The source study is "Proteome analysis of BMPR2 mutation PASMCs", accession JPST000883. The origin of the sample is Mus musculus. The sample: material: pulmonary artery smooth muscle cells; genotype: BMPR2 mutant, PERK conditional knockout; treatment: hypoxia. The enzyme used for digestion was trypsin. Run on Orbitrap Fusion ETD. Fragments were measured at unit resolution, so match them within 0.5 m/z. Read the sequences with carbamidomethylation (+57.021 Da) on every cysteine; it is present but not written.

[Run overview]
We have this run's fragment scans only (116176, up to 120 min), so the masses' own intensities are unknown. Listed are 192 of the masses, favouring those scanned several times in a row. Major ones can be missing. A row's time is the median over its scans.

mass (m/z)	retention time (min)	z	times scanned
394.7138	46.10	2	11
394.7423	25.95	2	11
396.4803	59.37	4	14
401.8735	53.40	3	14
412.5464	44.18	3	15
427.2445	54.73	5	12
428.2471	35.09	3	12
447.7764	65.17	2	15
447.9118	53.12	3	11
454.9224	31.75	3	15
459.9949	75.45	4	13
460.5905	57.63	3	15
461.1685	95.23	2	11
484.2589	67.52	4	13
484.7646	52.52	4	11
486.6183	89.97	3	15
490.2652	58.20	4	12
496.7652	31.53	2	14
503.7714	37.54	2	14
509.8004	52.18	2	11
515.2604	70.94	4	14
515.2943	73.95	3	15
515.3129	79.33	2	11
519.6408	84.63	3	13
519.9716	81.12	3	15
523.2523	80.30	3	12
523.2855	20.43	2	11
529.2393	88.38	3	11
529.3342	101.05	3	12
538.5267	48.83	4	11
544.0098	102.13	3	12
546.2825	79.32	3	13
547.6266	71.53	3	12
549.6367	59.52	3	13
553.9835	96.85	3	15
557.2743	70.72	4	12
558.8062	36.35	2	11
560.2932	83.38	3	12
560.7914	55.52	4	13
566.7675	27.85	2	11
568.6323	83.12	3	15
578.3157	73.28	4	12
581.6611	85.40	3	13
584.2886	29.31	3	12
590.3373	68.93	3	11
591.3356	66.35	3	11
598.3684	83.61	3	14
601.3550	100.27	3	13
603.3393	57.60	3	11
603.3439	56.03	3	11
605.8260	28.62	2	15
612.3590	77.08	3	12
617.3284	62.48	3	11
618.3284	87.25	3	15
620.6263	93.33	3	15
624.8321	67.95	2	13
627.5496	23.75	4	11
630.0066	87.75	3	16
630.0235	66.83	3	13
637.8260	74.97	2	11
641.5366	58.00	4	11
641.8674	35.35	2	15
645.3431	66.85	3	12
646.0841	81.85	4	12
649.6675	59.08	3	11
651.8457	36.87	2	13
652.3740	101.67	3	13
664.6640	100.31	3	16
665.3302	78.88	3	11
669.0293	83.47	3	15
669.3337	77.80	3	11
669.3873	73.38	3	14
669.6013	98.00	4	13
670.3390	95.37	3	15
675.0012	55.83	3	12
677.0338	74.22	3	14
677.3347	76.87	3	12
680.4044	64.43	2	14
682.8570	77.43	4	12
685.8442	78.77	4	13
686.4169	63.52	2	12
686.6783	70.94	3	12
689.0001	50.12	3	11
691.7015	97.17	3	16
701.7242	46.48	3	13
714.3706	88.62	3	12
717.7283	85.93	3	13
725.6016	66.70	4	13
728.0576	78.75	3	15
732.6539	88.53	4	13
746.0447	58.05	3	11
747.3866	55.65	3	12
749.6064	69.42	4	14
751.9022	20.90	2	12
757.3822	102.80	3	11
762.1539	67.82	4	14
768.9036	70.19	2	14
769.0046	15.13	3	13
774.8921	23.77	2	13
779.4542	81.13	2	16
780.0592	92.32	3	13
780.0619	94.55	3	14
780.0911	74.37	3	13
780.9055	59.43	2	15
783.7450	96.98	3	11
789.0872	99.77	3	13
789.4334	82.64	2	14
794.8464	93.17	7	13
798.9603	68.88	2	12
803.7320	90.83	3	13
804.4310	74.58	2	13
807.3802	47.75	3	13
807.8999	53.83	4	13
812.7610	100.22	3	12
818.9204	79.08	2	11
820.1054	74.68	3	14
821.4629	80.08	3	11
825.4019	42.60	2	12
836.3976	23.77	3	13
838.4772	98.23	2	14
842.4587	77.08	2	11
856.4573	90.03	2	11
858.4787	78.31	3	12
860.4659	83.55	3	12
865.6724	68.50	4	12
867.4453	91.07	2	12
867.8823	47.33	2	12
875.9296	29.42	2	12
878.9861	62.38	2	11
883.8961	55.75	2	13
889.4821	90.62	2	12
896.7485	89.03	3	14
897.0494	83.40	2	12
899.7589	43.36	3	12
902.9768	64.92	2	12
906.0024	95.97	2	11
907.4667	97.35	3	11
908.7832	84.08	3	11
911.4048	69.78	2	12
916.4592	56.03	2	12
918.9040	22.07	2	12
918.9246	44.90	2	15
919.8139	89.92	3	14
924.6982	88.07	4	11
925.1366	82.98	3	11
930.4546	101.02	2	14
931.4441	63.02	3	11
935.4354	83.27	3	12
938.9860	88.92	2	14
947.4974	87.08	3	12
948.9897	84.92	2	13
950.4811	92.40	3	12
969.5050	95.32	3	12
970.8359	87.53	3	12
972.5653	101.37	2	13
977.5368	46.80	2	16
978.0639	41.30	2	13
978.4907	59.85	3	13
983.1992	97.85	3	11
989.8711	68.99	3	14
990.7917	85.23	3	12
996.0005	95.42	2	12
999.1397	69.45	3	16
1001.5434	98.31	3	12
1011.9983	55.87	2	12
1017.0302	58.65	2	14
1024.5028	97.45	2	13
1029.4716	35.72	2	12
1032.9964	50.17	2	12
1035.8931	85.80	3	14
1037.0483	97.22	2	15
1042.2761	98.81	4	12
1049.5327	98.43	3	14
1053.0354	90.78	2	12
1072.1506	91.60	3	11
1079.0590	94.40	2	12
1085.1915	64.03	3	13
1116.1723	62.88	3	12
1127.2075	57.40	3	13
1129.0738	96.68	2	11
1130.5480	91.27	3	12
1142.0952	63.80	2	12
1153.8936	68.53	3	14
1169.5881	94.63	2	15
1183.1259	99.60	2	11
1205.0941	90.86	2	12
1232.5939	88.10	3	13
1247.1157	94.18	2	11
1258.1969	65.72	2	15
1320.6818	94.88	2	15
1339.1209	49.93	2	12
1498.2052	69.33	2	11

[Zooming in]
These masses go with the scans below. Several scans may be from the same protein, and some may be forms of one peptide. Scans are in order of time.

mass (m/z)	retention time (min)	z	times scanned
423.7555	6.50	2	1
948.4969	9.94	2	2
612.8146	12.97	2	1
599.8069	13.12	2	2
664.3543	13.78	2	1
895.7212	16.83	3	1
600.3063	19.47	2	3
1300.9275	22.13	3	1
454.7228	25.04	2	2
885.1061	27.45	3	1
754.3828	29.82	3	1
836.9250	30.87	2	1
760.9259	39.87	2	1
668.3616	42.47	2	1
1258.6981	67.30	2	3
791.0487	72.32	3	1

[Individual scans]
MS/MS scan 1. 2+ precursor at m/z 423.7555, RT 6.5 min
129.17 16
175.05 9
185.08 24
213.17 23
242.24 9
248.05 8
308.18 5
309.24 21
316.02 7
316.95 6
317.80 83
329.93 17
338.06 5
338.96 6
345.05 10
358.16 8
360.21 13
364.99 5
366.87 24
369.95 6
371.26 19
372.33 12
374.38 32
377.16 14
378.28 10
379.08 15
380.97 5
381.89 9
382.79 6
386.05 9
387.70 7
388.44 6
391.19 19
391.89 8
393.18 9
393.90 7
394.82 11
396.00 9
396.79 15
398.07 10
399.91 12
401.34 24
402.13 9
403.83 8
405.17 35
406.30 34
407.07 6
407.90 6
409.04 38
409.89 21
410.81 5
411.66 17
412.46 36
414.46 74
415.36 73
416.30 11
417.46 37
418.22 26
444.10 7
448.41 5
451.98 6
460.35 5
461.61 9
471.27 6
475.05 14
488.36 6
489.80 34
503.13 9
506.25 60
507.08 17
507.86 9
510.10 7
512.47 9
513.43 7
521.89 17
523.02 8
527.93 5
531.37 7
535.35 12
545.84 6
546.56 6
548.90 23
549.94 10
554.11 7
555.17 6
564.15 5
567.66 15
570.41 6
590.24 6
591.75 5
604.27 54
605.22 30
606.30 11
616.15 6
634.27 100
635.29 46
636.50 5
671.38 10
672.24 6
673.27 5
Interpreted peaks: {"634.27": "y5", "317.80": "y5++", "414.46": "precursor-H2O++", "506.25": "y4", "635.29": "y5 M+1", "374.38": "y6++", "185.08": "a2", "213.17": "b2", "507.08": "y4 M+1", "377.16": "y3", "360.21": "y3-NH3", "175.05": "y1"}
Best candidate: VIKETTR
Match confidence: 95%
From: Mitochondrial carrier homolog 2 (Mtch2, Q791V5)

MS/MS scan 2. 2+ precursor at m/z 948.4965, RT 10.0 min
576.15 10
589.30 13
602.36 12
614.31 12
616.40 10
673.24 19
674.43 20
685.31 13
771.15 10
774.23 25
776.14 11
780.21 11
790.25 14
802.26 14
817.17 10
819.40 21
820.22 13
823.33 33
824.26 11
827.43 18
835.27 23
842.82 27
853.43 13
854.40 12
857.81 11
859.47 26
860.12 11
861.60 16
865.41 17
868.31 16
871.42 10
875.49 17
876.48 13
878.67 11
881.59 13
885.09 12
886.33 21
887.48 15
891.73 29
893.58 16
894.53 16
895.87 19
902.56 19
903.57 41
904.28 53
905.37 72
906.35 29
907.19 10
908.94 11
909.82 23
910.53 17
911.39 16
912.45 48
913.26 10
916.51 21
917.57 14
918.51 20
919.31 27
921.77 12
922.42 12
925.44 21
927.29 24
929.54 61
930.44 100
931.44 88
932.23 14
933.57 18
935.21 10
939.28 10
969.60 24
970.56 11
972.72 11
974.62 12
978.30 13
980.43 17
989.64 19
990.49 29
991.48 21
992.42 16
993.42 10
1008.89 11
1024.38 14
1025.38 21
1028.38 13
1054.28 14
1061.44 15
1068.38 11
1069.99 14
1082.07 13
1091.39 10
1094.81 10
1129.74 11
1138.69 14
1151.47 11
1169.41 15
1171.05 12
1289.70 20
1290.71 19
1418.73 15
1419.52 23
Interpreted peaks: {"823.33": "y13++", "1289.70": "y10", "1290.71": "y10 M+1", "1418.73": "y11", "1024.38": "y8", "1138.69": "b9", "589.30": "b5-H2O"}
Best candidate: LHVKEHQHEEIQNVR
Match confidence: 90%
From: Atlastin-3 (Atl3, Q91YH5)

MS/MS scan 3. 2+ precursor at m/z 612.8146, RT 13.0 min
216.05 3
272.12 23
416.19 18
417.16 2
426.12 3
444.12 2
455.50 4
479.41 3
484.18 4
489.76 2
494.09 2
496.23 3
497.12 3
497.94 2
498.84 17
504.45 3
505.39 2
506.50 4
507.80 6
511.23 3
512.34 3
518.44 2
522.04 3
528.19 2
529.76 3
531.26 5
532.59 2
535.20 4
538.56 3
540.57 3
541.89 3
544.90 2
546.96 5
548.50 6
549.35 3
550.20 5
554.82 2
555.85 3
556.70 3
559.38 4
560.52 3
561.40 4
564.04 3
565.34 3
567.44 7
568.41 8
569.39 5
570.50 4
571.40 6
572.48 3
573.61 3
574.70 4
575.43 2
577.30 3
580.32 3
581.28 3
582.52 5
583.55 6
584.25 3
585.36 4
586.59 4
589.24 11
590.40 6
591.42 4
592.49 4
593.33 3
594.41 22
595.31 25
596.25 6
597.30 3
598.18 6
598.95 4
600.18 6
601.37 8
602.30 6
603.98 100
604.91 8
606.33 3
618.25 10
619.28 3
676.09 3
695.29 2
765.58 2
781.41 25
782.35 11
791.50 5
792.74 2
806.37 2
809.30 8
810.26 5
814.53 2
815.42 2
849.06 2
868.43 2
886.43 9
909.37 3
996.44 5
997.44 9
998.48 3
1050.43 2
Interpreted peaks: {"603.98": "precursor-H2O++", "781.41": "y6", "416.19": "y3", "498.84": "y8++", "589.24": "b5-H2O", "782.35": "y6 M+1", "618.25": "y5", "809.30": "b7", "531.26": "y4", "996.44": "y8", "619.28": "y5 M+1", "909.37": "y7", "426.12": "b4-H2O", "417.16": "y3 M+1", "1050.43": "b9"}
Best candidate: EVSKYSDIQR
Match confidence: 99%
From: Platelet-derived growth factor receptor alpha (Pdgfra, P26618)

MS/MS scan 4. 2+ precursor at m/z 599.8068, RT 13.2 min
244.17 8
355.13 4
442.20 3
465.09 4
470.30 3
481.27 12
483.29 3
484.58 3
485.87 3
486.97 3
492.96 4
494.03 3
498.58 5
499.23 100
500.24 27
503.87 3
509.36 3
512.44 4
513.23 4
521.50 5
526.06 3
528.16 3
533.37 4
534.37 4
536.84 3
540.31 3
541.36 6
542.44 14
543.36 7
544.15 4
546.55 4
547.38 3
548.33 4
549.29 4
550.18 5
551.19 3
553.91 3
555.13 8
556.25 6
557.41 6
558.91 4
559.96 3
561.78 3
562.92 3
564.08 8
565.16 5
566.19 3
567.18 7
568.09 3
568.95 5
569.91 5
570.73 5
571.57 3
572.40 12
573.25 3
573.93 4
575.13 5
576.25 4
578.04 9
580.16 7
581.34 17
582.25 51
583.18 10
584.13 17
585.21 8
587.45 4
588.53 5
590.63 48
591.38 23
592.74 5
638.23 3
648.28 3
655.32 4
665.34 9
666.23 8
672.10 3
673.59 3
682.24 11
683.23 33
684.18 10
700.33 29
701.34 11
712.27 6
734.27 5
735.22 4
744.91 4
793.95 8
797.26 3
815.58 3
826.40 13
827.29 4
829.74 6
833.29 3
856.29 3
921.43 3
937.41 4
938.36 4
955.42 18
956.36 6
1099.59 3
Interpreted peaks: {"499.23": "y5", "590.63": "precursor-H2O++", "683.23": "b7-NH3", "700.33": "b7", "500.24": "y5 M+1", "955.42": "y9 or b10", "584.13": "b6-NH3", "581.34": "y6-NH3", "826.40": "y8", "481.27": "y5-H2O", "682.24": "b7-H2O", "701.34": "b7 M+1", "684.18": "b7-NH3 M+1", "585.21": "b6-NH3 M+1", "827.29": "y8 M+1", "355.13": "b4-H2O", "1099.59": "y11", "797.26": "b8"}
Best candidate: VGSENNVPGTPK
Match confidence: 99%
From: Integrin alpha-X (Itgax, Q9QXH4)

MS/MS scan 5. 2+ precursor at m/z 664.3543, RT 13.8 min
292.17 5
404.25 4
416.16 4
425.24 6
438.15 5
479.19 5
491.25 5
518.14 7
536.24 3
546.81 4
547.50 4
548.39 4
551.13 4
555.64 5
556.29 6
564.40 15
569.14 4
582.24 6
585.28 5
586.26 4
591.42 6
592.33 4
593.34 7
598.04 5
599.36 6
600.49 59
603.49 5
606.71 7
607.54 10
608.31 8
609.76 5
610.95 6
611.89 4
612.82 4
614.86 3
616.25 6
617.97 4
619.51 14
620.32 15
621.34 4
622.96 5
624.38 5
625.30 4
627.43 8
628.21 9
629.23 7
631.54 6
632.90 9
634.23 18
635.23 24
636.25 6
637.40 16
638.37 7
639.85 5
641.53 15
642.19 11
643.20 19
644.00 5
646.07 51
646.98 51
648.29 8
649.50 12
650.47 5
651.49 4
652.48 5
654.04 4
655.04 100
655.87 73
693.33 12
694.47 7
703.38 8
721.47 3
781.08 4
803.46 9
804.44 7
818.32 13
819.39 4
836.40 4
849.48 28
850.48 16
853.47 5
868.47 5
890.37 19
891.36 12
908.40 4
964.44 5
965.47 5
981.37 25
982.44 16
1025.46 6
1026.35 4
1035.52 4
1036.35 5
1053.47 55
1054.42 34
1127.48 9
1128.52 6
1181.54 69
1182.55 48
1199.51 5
Interpreted peaks: {"655.04": "precursor-H2O++", "1181.54": "b10", "1053.47": "b9", "1182.55": "b10 M+1", "1054.42": "b9 M+1", "849.48": "y7", "635.23": "b5", "890.37": "b8", "850.48": "y7 M+1", "564.40": "y9++", "891.36": "b8 M+1", "693.33": "y6", "803.46": "b7", "1127.48": "y9", "694.47": "y6 M+1", "1128.52": "y9 M+1", "1025.46": "a9", "636.25": "b5 M+1", "964.44": "y8", "438.15": "y3", "1036.35": "b9-NH3", "479.19": "b4", "1035.52": "b9-H2O"}
Best candidate: SLYDRPASYKK
Match confidence: 99%
From: Platelet-derived growth factor receptor alpha (Pdgfra, P26618)

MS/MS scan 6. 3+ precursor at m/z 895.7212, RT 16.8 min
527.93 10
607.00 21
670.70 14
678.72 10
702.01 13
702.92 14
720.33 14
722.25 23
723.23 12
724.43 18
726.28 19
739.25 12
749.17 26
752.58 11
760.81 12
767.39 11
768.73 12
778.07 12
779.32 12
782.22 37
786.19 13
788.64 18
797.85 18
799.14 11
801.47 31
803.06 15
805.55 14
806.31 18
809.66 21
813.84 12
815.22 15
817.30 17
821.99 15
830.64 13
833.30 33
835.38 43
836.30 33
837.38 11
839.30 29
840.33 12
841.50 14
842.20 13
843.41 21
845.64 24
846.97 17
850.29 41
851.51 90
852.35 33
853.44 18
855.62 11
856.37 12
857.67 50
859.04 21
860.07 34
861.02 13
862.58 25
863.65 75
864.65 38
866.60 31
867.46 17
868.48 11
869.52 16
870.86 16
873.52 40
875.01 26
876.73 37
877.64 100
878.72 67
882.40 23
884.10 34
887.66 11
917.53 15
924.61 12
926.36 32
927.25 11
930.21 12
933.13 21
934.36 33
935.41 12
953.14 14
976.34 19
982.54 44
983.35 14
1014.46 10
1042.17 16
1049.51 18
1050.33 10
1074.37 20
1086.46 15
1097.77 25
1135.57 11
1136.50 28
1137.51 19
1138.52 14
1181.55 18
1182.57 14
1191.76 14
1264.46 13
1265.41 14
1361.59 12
Interpreted peaks: {"982.54": "b17++", "835.38": "y8", "876.73": "b15++ or b16-H3PO4++", "934.36": "y9", "926.36": "b16++", "1136.50": "y11", "722.25": "y7", "726.28": "b13-H3PO4++ or y14++", "1049.51": "y10", "1264.46": "y12", "723.23": "y7 M+1", "935.41": "y9 M+1", "1050.33": "y10 M+1"}
Best candidate: LEHS(ph)KESQESADQSDVIDSQASSK
Match confidence: 25%
Next best: LEHSKESQES(ph)ADQSDVIDSQASSK - 20%; LEHSKES(ph)QESADQSDVIDSQASSK - 15%; LEHSKESQESADQS(ph)DVIDSQASSK - 10%
From: Osteopontin (Spp1, P10923), if the peptide is right

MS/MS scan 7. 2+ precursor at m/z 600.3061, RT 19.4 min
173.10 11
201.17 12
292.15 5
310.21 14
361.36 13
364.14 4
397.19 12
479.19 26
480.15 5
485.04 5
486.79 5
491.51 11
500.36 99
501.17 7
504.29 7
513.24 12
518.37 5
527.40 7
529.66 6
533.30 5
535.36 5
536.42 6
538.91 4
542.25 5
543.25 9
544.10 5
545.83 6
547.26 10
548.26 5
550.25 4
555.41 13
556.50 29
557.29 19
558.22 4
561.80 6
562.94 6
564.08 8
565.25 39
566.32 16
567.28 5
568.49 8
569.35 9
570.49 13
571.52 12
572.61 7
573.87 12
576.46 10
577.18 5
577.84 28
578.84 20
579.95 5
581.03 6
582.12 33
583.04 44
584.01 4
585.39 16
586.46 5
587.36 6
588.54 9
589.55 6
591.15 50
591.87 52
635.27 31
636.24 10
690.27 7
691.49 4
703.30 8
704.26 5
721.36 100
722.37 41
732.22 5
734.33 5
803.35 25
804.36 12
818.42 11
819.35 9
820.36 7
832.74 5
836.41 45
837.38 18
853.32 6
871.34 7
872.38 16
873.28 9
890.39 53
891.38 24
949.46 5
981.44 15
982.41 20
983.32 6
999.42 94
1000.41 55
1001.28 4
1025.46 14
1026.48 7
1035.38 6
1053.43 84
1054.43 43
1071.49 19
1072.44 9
Against scan 5, the neutral mass is about 128.10 Da lighter. Recurring here: scan 5's b4, b5, b7, b8 and b9. Shifted by that mass: that scan's y3 to 310.21 (y2 here), y6 to 565.25 (y5 here), y7 to 721.36 (y6 here), y8 to 836.41 (y7 here), y9 to 999.42 (y8 here).
Interpreted peaks: {"721.36": "y6", "500.36": "y8++", "999.42": "y8", "1053.43": "b9", "1000.41": "y8 M+1", "890.39": "b8", "591.15": "precursor-H2O++", "836.41": "y7", "1054.43": "b9 M+1", "722.37": "y6 M+1", "565.25": "y5", "635.27": "b5", "479.19": "b4", "803.35": "b7", "891.38": "b8 M+1", "982.41": "y8-NH3", "837.38": "y7 M+1", "566.32": "y5 M+1", "872.38": "b8-H2O", "981.44": "y8-H2O", "310.21": "y2", "1025.46": "a9", "361.36": "y6++", "804.36": "b7 M+1", "201.17": "b2", "397.19": "y3", "173.10": "a2", "547.26": "y5-H2O", "636.24": "b5 M+1", "873.28": "b8-H2O M+1", "703.30": "y6-H2O", "983.32": "y8-NH3 M+1", "1035.38": "b9-H2O", "292.15": "y2-H2O", "480.15": "b4 M+1", "364.14": "b3"}
Best candidate: SLYDRPASYK
Match confidence: 99%
From: Platelet-derived growth factor receptor alpha (Pdgfra, P26618)

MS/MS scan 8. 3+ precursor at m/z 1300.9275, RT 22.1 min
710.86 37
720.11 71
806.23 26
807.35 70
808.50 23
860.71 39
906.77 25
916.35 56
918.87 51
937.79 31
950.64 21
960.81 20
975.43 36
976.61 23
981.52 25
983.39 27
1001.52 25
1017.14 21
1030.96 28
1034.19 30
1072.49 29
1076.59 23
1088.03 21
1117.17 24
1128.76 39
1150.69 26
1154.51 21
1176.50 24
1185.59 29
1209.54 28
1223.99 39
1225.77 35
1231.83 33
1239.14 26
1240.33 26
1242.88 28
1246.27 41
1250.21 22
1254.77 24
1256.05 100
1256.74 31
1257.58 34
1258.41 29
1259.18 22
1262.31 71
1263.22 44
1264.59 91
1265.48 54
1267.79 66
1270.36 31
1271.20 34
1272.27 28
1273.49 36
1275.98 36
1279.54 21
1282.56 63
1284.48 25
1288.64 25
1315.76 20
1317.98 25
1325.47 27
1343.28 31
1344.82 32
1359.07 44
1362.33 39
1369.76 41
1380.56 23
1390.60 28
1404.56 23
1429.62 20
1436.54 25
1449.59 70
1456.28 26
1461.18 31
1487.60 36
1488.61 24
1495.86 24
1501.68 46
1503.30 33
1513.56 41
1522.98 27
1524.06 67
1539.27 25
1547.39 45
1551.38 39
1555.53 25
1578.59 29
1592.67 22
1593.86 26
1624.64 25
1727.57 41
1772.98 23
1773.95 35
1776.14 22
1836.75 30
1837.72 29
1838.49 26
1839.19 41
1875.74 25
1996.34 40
Interpreted peaks: nothing assigned
Best candidate: unidentified

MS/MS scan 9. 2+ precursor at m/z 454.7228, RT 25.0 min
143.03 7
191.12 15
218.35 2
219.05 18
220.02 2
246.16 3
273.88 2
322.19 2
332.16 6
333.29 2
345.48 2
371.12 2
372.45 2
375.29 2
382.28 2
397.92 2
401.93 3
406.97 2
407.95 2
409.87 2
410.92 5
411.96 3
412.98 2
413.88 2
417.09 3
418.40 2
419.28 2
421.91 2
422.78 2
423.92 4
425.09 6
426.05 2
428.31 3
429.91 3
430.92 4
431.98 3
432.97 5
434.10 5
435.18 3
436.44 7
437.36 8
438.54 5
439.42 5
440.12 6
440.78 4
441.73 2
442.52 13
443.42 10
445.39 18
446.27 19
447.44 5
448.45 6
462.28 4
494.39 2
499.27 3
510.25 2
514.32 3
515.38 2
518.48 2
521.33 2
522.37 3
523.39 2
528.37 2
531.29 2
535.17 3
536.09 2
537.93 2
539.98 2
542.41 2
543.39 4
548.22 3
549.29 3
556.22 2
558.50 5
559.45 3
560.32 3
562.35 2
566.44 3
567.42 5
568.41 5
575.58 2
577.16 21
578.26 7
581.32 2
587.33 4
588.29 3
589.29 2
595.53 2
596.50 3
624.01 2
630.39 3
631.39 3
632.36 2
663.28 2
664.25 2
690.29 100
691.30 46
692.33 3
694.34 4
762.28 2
Interpreted peaks: {"690.29": "y6", "691.30": "y6 M+1", "577.16": "y5", "219.05": "b2", "191.12": "a2", "578.26": "y5 M+1", "332.16": "b3", "462.28": "y4", "246.16": "y2", "375.29": "y3", "663.28": "b6"}
Best candidate: SMLDSEVK
Match confidence: 99%
From: Platelet-derived growth factor receptor alpha (Pdgfra, P26618)

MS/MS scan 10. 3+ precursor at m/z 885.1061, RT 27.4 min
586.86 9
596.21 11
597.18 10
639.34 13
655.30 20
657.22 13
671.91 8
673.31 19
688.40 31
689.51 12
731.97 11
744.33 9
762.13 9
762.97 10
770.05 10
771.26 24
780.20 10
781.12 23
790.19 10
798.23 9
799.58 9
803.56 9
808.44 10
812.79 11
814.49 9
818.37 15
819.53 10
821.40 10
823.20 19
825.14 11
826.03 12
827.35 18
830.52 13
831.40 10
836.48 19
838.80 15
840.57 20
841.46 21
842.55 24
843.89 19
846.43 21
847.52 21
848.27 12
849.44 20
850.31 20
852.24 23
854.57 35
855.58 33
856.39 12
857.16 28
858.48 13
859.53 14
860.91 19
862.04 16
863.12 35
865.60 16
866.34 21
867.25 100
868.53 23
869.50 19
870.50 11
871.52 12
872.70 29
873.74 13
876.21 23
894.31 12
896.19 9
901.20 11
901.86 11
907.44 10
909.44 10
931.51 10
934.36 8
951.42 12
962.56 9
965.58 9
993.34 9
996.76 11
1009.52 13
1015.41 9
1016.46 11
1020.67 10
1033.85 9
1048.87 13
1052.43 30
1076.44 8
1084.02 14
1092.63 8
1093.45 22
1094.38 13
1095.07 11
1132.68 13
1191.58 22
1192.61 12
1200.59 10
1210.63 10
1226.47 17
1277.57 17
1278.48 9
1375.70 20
Interpreted peaks: {"688.40": "y14++", "1093.45": "b11", "1191.58": "y12", "1375.70": "y14", "1277.57": "b13", "639.34": "b13++", "1192.61": "y12 M+1", "894.31": "y9", "901.20": "y19++", "909.44": "b9", "965.58": "y20++"}
Best candidate: VHQSVATEGPSPSPSPSLSSTQSAVSK via the M+1 peak
Match confidence: 60%
Next best: VHQSVATEGPSPSPSPSLSSTQ(deam)SAVSK - 20%
From: NADH dehydrogenase [ubiquinone] iron-sulfur protein 7, mitochondrial (Ndufs7, Q9DC70), if the peptide is right

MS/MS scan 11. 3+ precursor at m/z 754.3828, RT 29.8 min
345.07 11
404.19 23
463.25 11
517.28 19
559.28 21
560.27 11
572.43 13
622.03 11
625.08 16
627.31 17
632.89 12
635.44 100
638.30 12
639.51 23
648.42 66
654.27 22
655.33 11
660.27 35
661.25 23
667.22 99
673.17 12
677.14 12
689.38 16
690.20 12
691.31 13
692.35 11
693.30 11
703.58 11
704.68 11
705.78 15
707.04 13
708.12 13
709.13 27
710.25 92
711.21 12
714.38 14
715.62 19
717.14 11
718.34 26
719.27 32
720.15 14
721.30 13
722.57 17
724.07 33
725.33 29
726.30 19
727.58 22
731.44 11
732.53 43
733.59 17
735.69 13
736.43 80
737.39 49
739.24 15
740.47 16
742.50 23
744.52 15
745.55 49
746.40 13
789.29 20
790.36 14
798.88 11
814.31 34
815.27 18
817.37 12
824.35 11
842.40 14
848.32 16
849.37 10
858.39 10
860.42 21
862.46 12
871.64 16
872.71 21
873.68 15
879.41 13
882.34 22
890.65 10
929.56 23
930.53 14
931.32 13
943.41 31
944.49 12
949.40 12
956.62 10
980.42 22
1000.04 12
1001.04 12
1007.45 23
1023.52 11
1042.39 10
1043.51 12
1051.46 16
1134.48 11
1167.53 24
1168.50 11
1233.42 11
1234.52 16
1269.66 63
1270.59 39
Interpreted peaks: {"667.22": "y18+++", "660.27": "b12++", "814.31": "y7", "724.07": "b13++", "943.41": "y8", "404.19": "y4", "929.56": "b16++", "654.27": "y6", "517.28": "y5", "815.27": "y7 M+1", "871.64": "y15++", "572.43": "y10++", "944.49": "y8 M+1", "1000.04": "y18++", "622.03": "y11++", "655.33": "y6 M+1", "1042.39": "y9"}
Best candidate: FDSGLNKKEVTVECHIAGTR
Match confidence: 99%
From: Sodium/potassium-transporting ATPase subunit beta-3 (Atp1b3, P97370)

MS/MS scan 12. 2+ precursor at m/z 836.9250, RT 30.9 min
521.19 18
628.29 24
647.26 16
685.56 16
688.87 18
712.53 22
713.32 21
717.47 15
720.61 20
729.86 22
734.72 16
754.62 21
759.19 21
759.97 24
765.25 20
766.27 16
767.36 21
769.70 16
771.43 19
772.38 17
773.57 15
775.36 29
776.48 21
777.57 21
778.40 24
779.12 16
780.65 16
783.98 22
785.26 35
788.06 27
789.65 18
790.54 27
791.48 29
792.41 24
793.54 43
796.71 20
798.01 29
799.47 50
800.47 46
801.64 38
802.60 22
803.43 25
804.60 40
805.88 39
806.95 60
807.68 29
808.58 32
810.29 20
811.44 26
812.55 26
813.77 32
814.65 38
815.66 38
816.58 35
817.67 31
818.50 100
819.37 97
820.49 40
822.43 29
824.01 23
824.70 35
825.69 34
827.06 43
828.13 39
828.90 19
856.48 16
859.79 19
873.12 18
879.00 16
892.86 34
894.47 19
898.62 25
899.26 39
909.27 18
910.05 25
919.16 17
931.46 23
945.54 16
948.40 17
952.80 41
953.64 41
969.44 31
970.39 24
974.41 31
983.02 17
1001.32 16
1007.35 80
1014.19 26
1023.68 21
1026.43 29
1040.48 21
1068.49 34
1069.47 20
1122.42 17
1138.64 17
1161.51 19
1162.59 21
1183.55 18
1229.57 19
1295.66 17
Interpreted peaks: {"1068.49": "b10", "969.44": "b9", "775.36": "y8", "970.39": "b9 M+1", "1069.47": "b10 M+1", "1229.57": "y13", "1295.66": "b12"}
Best candidate: (ac)-MNRPTAQGAVNLSGSK
Match confidence: 55%
From: Membrane-spanning 4-domains subfamily A member 8 (Ms4a8, Q99N10), if the peptide is right

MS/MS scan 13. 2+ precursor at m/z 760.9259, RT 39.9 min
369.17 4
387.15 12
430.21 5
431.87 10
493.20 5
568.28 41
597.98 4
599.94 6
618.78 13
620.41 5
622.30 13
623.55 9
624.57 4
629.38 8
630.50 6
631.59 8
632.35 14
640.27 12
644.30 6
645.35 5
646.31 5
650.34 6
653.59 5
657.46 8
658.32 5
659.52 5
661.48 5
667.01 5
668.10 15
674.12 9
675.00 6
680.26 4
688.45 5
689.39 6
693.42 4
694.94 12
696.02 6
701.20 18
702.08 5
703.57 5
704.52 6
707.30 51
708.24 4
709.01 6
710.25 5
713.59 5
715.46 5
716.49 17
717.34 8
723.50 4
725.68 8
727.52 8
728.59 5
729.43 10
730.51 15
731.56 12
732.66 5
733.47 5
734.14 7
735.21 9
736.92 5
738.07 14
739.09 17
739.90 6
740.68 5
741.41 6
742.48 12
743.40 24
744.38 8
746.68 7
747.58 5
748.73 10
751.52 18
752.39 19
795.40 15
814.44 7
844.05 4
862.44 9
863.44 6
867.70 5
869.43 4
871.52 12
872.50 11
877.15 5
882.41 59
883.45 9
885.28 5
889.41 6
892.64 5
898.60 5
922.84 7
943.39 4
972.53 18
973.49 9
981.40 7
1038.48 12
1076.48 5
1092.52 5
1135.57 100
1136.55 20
Interpreted peaks: {"1135.57": "y10", "707.30": "b7", "568.28": "y10++", "1136.55": "y10 M+1", "972.53": "y9 or b10-H2O", "668.10": "y12++", "632.35": "b6-H2O or y11++", "622.30": "a6", "871.52": "y8", "814.44": "y7", "650.34": "b6", "644.30": "y5", "369.17": "b4-NH3", "708.24": "b7 M+1"}
Best candidate: SVAQYTGGIIKVER
Match confidence: 99%
From: Mitochondrial-processing peptidase subunit alpha (Pmpca, Q9DC61)

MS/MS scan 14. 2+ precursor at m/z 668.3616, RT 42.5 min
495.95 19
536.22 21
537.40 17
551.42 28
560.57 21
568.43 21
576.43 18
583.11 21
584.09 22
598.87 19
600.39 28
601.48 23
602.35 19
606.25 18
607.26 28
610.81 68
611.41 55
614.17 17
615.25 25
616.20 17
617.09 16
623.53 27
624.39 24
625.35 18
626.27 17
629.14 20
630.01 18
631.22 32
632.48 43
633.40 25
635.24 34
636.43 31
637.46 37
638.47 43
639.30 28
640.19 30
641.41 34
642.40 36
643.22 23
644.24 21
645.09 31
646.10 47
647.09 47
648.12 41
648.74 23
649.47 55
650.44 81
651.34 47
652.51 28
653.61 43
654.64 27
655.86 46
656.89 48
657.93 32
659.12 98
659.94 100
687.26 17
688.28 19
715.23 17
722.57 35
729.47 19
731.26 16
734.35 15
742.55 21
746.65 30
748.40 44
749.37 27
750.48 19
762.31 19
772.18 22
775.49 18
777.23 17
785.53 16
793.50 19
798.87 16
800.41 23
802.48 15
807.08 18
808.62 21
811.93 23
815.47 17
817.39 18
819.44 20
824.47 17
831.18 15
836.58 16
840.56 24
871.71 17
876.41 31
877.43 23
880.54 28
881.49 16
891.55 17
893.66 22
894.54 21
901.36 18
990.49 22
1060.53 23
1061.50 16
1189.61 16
Interpreted peaks: {"659.12": "precursor-H2O++", "610.81": "y10++", "649.47": "y5", "748.40": "y6", "876.41": "y7", "749.37": "y6 M+1", "1060.53": "b9", "800.41": "b7", "990.49": "y8", "536.22": "y4", "687.26": "b6", "1061.50": "b9 M+1", "1189.61": "b10"}
Best candidate: DTENKVLFLEK
Match confidence: 99%
From: Amyloid beta A4 precursor protein-binding family B member 1-interacting protein (Apbb1ip, Q8R5A3)

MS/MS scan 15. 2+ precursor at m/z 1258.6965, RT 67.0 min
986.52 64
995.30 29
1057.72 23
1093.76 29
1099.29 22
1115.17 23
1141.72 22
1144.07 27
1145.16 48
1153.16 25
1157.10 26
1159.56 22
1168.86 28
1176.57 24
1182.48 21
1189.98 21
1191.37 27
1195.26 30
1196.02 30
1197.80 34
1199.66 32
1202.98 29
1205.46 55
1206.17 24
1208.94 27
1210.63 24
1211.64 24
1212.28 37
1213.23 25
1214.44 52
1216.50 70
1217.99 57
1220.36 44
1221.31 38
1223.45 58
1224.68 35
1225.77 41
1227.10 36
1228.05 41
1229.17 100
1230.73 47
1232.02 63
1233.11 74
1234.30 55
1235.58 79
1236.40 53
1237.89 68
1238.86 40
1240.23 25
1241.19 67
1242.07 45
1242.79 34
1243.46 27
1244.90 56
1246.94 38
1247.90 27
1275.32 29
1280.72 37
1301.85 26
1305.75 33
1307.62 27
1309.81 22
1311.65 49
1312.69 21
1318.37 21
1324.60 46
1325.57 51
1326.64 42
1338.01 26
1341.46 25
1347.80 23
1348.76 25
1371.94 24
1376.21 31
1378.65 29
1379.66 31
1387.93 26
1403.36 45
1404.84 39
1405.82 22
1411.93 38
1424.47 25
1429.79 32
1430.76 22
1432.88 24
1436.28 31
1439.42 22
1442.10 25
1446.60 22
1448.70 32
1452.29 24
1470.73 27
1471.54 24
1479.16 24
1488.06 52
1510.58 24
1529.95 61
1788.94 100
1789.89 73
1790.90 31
Interpreted peaks: nothing assigned
Best candidate: unidentified

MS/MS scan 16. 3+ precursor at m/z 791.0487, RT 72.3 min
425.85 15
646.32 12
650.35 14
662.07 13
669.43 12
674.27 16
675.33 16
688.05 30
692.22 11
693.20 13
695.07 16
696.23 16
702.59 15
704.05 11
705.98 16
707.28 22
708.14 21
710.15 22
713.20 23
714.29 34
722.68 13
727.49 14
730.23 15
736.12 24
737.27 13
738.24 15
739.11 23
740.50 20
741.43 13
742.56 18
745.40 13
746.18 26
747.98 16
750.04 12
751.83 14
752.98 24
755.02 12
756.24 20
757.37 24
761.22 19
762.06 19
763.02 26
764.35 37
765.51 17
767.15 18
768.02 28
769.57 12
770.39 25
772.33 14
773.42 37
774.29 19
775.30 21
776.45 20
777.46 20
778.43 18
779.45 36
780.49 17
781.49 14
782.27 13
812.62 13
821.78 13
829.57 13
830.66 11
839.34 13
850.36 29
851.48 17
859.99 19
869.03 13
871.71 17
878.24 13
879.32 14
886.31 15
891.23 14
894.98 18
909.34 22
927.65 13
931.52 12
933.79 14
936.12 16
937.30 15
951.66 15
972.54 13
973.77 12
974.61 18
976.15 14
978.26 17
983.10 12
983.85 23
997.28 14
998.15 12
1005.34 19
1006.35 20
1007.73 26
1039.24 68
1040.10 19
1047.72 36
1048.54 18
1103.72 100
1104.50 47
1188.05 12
Interpreted peaks: {"1103.72": "b21++", "1039.24": "b20++", "850.36": "y7", "713.20": "b8", "761.22": "b15++", "851.48": "y7 M+1", "879.32": "y15++", "997.28": "y8"}
Best candidate: VLGSGSLVSMQDEAFPACKVEF
Match confidence: 90%
From: Microtubule-associated protein 1S (Map1s, Q8C052)

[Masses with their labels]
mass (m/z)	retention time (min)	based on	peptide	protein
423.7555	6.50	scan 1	VIKETTR	Mtch2
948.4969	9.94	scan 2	LHVKEHQHEEIQNVR	Atl3
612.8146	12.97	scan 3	EVSKYSDIQR	Pdgfra
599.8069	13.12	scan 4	VGSENNVPGTPK	Itgax
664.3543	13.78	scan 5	SLYDRPASYKK	Pdgfra
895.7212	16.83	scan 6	LEHS(ph)KESQESADQSDVIDSQASSK (only a guess)	Spp1, if the peptide is right
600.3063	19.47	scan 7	SLYDRPASYK	Pdgfra
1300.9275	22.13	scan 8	unlabelled	-
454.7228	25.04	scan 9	SMLDSEVK	Pdgfra
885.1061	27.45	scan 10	VHQSVATEGPSPSPSPSLSSTQSAVSK via the M+1 peak (uncertain)	Ndufs7, if the peptide is right
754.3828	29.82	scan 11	FDSGLNKKEVTVECHIAGTR	Atp1b3
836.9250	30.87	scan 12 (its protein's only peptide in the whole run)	(ac)-MNRPTAQGAVNLSGSK (uncertain)	Ms4a8, if the peptide is right (rests on one peptide)
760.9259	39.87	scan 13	SVAQYTGGIIKVER	Pmpca
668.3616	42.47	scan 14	DTENKVLFLEK	Apbb1ip
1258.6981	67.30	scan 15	unlabelled	-
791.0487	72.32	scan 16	VLGSGSLVSMQDEAFPACKVEF	Map1s

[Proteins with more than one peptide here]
- Scans 3, 5, 7 and 9: 4 peptides of Platelet-derived growth factor receptor alpha (Pdgfra, P26618). These scans cover residues 750-770 and 772-779 of its 1089 residues.